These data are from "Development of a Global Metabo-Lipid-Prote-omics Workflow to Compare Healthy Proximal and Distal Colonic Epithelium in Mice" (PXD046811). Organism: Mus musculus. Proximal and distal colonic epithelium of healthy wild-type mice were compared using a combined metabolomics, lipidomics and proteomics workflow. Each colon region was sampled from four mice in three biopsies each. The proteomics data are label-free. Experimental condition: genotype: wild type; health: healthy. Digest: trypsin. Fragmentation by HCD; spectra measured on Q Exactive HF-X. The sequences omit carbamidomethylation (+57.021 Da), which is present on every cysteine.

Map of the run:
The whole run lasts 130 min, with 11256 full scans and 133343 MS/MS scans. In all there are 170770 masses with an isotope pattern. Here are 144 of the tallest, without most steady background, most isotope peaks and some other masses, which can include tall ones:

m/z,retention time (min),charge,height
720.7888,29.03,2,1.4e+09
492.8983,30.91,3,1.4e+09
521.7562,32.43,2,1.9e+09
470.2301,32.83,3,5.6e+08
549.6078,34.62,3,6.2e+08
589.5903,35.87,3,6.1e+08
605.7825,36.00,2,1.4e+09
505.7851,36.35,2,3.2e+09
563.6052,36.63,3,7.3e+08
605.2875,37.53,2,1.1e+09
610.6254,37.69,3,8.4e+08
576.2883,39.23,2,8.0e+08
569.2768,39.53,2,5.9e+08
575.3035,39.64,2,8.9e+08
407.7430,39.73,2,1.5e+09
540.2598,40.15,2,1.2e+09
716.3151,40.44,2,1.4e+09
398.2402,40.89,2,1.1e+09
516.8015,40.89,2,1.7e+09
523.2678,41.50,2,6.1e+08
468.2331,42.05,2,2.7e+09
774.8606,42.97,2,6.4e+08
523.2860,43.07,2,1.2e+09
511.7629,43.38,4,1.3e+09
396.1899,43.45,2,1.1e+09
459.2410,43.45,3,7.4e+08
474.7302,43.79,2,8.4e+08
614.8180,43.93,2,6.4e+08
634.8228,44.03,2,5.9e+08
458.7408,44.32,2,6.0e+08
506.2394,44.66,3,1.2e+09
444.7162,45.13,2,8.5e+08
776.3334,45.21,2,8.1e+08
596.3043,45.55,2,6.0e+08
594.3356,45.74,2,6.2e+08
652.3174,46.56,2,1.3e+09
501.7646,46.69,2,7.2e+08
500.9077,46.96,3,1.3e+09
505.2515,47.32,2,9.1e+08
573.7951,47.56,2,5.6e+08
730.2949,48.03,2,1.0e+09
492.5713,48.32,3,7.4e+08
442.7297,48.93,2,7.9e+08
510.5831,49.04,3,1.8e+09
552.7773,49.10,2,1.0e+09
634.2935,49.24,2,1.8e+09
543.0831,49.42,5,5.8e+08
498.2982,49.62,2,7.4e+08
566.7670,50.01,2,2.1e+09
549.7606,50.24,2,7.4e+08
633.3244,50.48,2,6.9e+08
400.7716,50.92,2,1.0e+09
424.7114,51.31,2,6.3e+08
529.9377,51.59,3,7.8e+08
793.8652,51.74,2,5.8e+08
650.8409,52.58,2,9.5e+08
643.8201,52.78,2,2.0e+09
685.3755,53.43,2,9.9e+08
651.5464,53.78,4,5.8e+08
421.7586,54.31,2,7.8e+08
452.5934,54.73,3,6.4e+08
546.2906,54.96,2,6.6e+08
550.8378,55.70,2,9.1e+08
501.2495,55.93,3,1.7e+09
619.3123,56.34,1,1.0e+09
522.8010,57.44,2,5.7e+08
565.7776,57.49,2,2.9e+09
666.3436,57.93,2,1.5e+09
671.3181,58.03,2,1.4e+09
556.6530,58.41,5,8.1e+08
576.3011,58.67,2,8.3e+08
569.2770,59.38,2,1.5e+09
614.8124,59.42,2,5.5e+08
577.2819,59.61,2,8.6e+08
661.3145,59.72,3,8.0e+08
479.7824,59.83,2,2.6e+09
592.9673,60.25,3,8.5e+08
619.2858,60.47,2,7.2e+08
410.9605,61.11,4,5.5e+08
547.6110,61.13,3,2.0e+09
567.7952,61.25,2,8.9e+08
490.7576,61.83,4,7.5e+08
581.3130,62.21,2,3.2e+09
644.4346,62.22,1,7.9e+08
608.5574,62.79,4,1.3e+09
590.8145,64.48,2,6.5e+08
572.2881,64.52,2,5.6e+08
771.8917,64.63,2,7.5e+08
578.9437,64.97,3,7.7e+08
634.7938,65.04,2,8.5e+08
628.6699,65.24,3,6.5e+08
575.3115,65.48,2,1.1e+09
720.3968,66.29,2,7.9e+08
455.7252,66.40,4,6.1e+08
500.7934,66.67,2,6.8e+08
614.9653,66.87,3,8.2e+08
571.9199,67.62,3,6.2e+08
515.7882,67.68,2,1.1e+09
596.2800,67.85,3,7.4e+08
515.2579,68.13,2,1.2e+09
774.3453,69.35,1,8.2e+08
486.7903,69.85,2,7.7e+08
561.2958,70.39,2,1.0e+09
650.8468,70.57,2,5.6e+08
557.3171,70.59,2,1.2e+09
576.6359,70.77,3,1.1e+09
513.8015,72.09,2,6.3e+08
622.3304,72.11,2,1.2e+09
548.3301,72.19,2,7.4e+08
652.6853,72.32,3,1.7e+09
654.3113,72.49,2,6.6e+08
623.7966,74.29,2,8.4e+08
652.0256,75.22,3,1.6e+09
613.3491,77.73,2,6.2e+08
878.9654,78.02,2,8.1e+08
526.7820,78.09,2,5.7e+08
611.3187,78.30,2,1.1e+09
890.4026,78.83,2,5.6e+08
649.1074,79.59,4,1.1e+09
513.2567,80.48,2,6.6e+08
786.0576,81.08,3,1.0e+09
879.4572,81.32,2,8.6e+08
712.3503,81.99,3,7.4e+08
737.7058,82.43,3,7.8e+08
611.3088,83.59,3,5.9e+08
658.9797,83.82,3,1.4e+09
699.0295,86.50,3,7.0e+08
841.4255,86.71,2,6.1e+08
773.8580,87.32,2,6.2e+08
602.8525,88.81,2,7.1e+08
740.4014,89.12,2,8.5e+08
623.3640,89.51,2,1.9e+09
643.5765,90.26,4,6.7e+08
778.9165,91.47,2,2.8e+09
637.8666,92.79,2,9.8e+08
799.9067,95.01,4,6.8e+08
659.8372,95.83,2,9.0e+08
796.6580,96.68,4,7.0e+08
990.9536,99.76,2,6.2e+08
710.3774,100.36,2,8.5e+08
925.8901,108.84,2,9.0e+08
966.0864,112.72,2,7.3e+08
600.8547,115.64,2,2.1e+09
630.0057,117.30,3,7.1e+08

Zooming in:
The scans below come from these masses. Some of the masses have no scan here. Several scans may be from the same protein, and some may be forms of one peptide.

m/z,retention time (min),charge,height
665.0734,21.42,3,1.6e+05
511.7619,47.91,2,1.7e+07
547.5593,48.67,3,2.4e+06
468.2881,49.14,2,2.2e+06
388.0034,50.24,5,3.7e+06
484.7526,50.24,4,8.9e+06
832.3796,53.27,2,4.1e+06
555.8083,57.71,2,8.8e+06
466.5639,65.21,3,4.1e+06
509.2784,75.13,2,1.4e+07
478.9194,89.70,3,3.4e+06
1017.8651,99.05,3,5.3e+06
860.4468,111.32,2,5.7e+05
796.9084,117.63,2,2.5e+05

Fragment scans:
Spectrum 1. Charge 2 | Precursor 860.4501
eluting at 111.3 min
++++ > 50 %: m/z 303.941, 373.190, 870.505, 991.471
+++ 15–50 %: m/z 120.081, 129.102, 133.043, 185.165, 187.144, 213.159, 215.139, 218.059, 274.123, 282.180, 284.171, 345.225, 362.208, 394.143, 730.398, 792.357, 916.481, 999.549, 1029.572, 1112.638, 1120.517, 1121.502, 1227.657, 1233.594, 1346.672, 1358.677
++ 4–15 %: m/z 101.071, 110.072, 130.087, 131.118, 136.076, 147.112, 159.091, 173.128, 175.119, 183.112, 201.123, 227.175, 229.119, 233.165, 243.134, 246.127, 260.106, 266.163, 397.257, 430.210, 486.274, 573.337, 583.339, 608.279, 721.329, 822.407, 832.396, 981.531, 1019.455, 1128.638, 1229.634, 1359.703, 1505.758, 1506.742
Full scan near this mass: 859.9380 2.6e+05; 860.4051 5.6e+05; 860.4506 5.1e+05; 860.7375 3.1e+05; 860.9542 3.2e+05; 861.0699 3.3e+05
Interpretation: TLFMDLEPTVIDGIR [0.99]
Protein: Tubulin alpha chain-like 3 (Tubal3, Q3UX10)
Annotation: 120.08 = immonium F; 175.12 = y1; 187.14 = a2; 215.14 = b2; 345.23 = y3; 362.21 = b3; 394.14 = internal-FMD; 573.34 = y5; 608.28 = b5; 832.40 = b7-H2O; 870.51 = y8; 981.53 = y9-H2O; 999.55 = y9; 1112.64 = y10; 1227.66 = y11; 1505.76 = y13

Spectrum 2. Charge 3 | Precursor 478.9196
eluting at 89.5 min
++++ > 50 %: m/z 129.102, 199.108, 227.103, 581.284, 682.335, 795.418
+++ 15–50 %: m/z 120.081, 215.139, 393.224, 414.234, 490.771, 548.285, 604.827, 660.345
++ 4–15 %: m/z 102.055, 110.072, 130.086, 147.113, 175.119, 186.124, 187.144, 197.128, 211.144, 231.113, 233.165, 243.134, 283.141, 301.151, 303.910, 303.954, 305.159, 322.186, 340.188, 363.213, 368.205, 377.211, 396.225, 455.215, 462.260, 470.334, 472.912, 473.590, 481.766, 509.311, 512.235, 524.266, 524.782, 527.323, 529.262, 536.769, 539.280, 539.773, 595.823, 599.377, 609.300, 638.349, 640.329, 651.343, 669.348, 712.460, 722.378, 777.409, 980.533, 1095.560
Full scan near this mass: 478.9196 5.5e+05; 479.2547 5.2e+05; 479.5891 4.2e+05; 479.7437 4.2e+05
Interpretation: none found

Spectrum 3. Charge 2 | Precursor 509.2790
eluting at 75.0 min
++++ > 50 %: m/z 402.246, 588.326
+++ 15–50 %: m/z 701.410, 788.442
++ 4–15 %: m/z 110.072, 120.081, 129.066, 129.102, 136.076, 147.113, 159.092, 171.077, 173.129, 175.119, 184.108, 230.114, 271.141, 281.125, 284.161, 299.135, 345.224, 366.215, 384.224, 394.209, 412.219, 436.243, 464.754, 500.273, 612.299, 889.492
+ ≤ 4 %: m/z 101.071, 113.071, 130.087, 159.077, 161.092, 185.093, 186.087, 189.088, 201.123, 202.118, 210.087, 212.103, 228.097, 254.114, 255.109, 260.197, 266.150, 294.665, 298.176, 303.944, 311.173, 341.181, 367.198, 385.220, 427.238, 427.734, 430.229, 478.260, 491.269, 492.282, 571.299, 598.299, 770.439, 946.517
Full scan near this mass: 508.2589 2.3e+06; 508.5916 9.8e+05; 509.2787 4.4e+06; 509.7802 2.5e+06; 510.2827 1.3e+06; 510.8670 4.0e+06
Interpretation: AGTSLWGGLR [0.99]
Protein: Integrin alpha-5 (Itga5, P11688)
Annotation: 101.07 = a2; 129.07 = b2; 159.08 = internal-GT; 159.09 = immonium W; 161.09 = internal-TS-CO; 171.08 = internal-TS-H2O; 173.13 = internal-SL-CO; 175.12 = y1; 189.09 = internal-TS; 201.12 = internal-SL; 202.12 = a3; 212.10 = b3-H2O; 230.11 = b3; 294.67 = y5++; 299.14 = b4-H2O; 345.22 = y3; 385.22 = y4-NH3; 402.25 = y4; 412.22 = b5-H2O; 430.23 = b5; 436.24 = y8-H2O++; 464.75 = y9-H2O++; 500.27 = precursor-H2O++; 571.30 = y5-NH3; 588.33 = y5; 598.30 = b6-H2O; 701.41 = y6; 788.44 = y7; 889.49 = y8; 946.52 = y9

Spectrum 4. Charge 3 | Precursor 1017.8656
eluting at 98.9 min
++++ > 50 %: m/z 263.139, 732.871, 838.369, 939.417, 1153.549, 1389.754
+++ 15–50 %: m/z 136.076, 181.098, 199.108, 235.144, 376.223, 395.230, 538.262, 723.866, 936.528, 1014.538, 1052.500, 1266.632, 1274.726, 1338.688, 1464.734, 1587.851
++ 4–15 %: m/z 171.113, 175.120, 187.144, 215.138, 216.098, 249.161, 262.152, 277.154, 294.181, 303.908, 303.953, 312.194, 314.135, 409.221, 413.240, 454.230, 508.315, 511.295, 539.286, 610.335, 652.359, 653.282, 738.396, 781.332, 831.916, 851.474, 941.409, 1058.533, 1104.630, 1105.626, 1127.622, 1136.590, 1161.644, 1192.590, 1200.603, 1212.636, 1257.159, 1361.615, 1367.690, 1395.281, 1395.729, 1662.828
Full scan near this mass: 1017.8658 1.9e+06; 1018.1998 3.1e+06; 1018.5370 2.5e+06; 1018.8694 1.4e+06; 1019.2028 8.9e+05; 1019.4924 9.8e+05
Interpretation: VYIYLQRPAGIDPTPTLTLTGQDEFSR [0.99]
Protein: Integrin alpha-5 (Itga5, P11688)
Annotation: 136.08 = immonium Y; 171.11 = internal-GI; 175.12 = y1; 181.10 = internal-PT-H2O; 187.14 = internal-TL-CO; 199.11 = internal-PT; 215.14 = internal-TL; 235.14 = a2; 249.16 = internal-YI-CO; 262.15 = y2; 263.14 = b2; 277.15 = internal-YI; 294.18 = internal-PTL-H2O; 312.19 = internal-PTL; 314.14 = internal-DPT; 376.22 = b3; 409.22 = y3; 413.24 = internal-TPTL; 454.23 = internal-PAGID; 511.30 = a4; 538.26 = y4; 539.29 = b4; 653.28 = y5; 723.87 = y13-H2O++; 732.87 = y13++; 831.92 = y15++; 838.37 = y7; 936.53 = b7; 939.42 = y8; 1052.50 = y9; 1058.53 = y20++; 1104.63 = b9; 1105.63 = b9 isotope; 1127.62 = b21-NH3++; 1136.59 = y21++; 1153.55 = y10; 1161.64 = b10; 1200.60 = y22++; 1257.16 = y23++; 1266.63 = y11; 1274.73 = b11; 1338.69 = y24++; 1367.69 = y12; 1389.75 = b12; 1395.73 = b25++; 1464.73 = y13; 1587.85 = b14; 1662.83 = y15

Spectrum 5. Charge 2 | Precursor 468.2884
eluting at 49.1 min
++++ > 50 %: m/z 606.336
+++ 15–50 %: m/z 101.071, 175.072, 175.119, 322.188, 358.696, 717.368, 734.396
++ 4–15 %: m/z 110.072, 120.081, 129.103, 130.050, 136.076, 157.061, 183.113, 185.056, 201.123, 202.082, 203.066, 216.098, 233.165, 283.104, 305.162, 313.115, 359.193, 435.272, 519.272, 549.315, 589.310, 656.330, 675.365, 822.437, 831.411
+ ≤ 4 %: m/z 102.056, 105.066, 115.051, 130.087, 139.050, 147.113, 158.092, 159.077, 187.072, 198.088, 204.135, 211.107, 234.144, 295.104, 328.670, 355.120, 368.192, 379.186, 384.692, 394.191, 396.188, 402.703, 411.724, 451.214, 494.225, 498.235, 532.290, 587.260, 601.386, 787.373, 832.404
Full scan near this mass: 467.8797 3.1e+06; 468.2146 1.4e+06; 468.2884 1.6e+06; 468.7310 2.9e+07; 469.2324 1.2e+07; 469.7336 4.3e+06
Interpretation: no peptide assigned

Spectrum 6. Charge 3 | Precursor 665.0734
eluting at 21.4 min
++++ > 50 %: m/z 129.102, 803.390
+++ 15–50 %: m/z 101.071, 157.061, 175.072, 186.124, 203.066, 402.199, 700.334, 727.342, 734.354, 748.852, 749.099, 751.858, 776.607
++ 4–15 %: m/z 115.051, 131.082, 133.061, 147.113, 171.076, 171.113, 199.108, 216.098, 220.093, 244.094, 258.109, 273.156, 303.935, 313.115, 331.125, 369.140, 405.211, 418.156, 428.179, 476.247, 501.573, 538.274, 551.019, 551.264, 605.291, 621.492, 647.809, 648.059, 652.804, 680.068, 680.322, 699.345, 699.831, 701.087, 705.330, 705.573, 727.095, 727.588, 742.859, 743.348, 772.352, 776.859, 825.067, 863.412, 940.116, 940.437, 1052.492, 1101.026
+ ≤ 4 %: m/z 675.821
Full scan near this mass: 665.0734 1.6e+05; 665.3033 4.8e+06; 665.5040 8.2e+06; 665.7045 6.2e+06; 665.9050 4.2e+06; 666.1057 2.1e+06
Interpretation: not identified

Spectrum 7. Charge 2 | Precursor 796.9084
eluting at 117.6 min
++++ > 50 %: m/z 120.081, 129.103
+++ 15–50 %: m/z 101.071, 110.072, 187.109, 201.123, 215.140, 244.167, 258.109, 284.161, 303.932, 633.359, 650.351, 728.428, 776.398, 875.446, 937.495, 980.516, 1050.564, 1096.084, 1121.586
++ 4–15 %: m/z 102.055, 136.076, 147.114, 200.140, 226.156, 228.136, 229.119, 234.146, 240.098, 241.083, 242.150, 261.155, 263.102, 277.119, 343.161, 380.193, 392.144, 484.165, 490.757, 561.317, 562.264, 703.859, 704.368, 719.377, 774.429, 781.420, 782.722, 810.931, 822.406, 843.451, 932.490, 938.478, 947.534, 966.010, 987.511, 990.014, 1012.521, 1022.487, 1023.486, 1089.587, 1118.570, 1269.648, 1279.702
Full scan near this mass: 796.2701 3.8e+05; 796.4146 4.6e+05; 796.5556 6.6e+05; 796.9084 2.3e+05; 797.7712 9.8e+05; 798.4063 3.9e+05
Interpretation: GGLDEALYNVIAMAR [0.90]
Protein: Selenocysteine insertion sequence-binding protein 2-like (Secisbp2l, Q6A098)
Annotation: 102.06 = immonium E; 136.08 = immonium Y; 200.14 = a3; 228.14 = b3; 343.16 = b4; 561.32 = y5; 774.43 = y7; 937.50 = y8
Likely also present: AKDQDILDLVSVLHDPETLLR [z=3] - 728.43 = y6; 843.45 = y7; 980.52 = y8; 1279.70 = y11

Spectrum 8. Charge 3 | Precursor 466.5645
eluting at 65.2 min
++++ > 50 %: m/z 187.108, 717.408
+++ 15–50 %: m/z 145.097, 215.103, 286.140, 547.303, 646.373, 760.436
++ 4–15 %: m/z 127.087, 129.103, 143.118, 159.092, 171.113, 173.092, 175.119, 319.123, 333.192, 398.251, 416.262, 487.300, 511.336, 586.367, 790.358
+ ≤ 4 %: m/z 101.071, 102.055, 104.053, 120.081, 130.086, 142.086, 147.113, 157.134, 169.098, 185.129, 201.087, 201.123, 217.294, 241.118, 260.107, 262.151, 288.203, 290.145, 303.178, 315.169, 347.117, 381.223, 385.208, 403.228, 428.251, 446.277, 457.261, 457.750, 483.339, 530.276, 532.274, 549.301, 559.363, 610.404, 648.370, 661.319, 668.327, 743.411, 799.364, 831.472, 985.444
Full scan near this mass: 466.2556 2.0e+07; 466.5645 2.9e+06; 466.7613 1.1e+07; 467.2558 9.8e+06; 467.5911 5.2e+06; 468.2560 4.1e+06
Interpretation: LAEVWMDDYKK [0.90]
Protein: Polypeptide N-acetylgalactosaminyltransferase 6 (Galnt6, Q8C7U7)
Annotation: 102.06 = immonium E; 104.05 = immonium M; 129.10 = y1-H2O; 130.09 = y1-NH3; 147.11 = y1; 157.13 = a2; 159.09 = immonium W; 185.13 = b2; 668.33 = y5; 799.36 = y6; 985.44 = y7
Likely also present: RIQLVEEELDR [z=3] - 175.12 = y1; 290.15 = y2; 398.25 = b3; 403.23 = y3; 511.34 = b4; 532.27 = y4; 610.40 = b5; 661.32 = y5; 790.36 = y6

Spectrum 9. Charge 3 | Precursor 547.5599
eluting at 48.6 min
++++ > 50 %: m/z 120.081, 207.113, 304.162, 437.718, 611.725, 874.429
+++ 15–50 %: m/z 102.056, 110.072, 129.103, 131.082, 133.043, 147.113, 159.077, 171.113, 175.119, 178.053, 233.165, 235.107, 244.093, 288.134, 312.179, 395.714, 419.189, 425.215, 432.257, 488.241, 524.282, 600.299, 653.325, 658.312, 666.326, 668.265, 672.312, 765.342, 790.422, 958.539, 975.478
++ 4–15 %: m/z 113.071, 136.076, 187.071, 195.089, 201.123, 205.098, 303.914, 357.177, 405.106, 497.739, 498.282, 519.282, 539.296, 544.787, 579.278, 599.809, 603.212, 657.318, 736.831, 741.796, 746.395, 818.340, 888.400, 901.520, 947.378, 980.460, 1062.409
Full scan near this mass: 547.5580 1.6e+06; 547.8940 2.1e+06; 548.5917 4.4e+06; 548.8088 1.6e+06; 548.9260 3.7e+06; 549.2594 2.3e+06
Interpretation: GTFICDECCSVHR [0.99]
Protein: ARF GTPase-activating protein GIT2 (Git2, Q9JLQ2)
Annotation: 102.06 = immonium E; 110.07 = immonium H; 120.08 = immonium F; 131.08 = a2; 133.04 = immonium C(cam); 159.08 = b2; 175.12 = y1; 288.13 = b3-H2O; 312.18 = y2; 405.11 = internal-CDE; 498.28 = y4; 603.21 = y9-NH3++; 611.73 = y9++; 658.31 = y5; 668.27 = y10++; 741.80 = y11++; 818.34 = y6; 947.38 = y7; 1062.41 = y8

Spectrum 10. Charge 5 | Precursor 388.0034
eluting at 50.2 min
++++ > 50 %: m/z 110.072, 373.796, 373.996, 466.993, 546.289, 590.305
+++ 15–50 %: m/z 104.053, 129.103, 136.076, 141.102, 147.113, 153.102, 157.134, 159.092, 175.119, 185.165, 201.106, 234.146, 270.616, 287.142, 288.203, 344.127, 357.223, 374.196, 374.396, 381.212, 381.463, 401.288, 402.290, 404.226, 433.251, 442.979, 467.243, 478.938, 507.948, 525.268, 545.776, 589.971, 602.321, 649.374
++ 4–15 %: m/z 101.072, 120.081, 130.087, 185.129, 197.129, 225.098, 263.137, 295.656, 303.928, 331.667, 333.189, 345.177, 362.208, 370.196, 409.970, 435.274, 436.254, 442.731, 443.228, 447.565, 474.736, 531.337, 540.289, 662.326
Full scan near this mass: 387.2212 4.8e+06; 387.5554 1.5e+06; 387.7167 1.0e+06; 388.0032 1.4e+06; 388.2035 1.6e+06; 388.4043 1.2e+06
Interpretation: APMDSHGLRPVLHYQSK [0.99]
Protein: Integrin alpha-5 (Itga5, P11688)
Annotation: 101.07 = immonium Q; 104.05 = immonium M; 110.07 = immonium H; 129.10 = y1-H2O; 130.09 = y1-NH3; 136.08 = immonium Y; 141.10 = a2; 147.11 = y1; 234.15 = y2; 263.14 = y4++; 331.67 = y5++; 344.13 = internal-PMD; 345.18 = y3-NH3; 362.21 = y3; 373.80 = y16^5; 374.00 = y16^5 isotope; 374.20 = y16^5 2nd isotope; 374.40 = y16^5 3rd isotope; 433.25 = y11+++; 478.94 = y12+++; 507.95 = y13+++; 525.27 = y4; 546.29 = y14+++; 589.97 = y15+++; 649.37 = y11++; 662.33 = y5

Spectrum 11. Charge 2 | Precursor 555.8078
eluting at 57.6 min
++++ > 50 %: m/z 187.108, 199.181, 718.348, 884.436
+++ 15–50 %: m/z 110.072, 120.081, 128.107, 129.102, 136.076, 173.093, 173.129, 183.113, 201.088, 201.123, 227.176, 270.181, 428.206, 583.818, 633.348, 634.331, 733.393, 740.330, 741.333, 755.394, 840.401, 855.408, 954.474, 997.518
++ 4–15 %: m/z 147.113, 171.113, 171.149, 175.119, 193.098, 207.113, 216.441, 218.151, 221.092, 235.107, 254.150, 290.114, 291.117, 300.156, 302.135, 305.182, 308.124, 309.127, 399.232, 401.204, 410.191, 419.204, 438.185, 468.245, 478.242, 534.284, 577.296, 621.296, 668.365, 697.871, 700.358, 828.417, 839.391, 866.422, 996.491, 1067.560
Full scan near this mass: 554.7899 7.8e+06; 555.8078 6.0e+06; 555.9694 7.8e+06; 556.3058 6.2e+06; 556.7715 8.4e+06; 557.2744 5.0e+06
Interpretation: ILESSLYSAK [0.99]
Protein: Integrin alpha-5 (Itga5, P11688)
Annotation: 129.10 = y1-H2O; 136.08 = immonium Y; 147.11 = y1; 199.18 = a2; 201.12 = y2-NH3; 218.15 = y2; 227.18 = b2; 305.18 = y3; 468.25 = y4; 668.37 = y6; 755.39 = y7; 866.42 = y8-H2O; 884.44 = y8; 997.52 = y9
Likely also present: VTAEVVLVHPGGGSTSR [z=3] - 175.12 = y1; 401.20 = b4; 621.30 = y7; 718.35 = y8; 855.41 = y9; 954.47 = y10; 1067.56 = y11

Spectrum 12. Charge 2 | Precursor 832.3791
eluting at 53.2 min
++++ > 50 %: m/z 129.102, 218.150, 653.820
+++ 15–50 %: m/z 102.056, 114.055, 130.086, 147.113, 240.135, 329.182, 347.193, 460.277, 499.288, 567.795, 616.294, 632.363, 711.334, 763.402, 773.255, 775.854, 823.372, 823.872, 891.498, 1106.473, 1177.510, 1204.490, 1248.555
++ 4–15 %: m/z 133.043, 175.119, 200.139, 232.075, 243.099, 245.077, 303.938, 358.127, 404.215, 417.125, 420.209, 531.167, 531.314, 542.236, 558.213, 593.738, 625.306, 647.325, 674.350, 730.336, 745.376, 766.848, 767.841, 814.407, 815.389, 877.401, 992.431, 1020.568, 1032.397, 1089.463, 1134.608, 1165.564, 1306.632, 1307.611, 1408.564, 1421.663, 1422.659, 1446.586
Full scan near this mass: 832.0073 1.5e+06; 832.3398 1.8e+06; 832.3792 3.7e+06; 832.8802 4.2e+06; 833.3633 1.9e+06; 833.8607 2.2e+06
Interpretation: (carb)-AENGDNEKMTALEAK [0.90]
Protein: Lupus La protein homolog (Ssb, P32067)
Annotation: 102.06 = immonium E; 129.10 = y1-H2O; 130.09 = y1-NH3; 147.11 = y1; 200.14 = y2-H2O; 218.15 = y2; 329.18 = y3-H2O; 347.19 = y3; 460.28 = y4; 531.31 = y5; 567.80 = y10++; 593.74 = b11-H2O++; 625.31 = y11++; 632.36 = y6; 653.82 = y12++; 763.40 = y7; 766.85 = y14-NH3++; 823.37 = precursor-H2O++; 823.87 = precursor-NH3++; 891.50 = y8; 1032.40 = b9; 1204.49 = b11; 1306.63 = y12

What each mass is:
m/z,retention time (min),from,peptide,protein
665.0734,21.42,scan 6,unlabelled,-
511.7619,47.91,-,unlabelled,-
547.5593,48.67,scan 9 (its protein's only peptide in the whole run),GTFICDECCSVHR,Git2 (rests on one peptide)
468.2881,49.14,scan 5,unlabelled,-
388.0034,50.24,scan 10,APMDSHGLRPVLHYQSK,Itga5
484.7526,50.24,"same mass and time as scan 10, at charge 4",APMDSHGLRPVLHYQSK,Itga5
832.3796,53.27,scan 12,(carb)-AENGDNEKMTALEAK,Ssb
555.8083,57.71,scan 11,ILESSLYSAK,Itga5
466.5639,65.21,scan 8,LAEVWMDDYKK,Galnt6
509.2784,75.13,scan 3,AGTSLWGGLR,Itga5
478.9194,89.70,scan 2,unlabelled,-
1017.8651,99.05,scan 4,VYIYLQRPAGIDPTPTLTLTGQDEFSR,Itga5
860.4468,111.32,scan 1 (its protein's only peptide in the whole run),TLFMDLEPTVIDGIR,Tubal3 (rests on one peptide)
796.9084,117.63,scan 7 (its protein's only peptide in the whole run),GGLDEALYNVIAMAR,Secisbp2l (rests on one peptide)

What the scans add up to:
- Scans 3, 4, 10 and 11: 4 peptides of Integrin alpha-5 (Itga5, P11688). These scans cover residues 123-132, 368-394, 619-635 and 742-751 of its 1053 residues.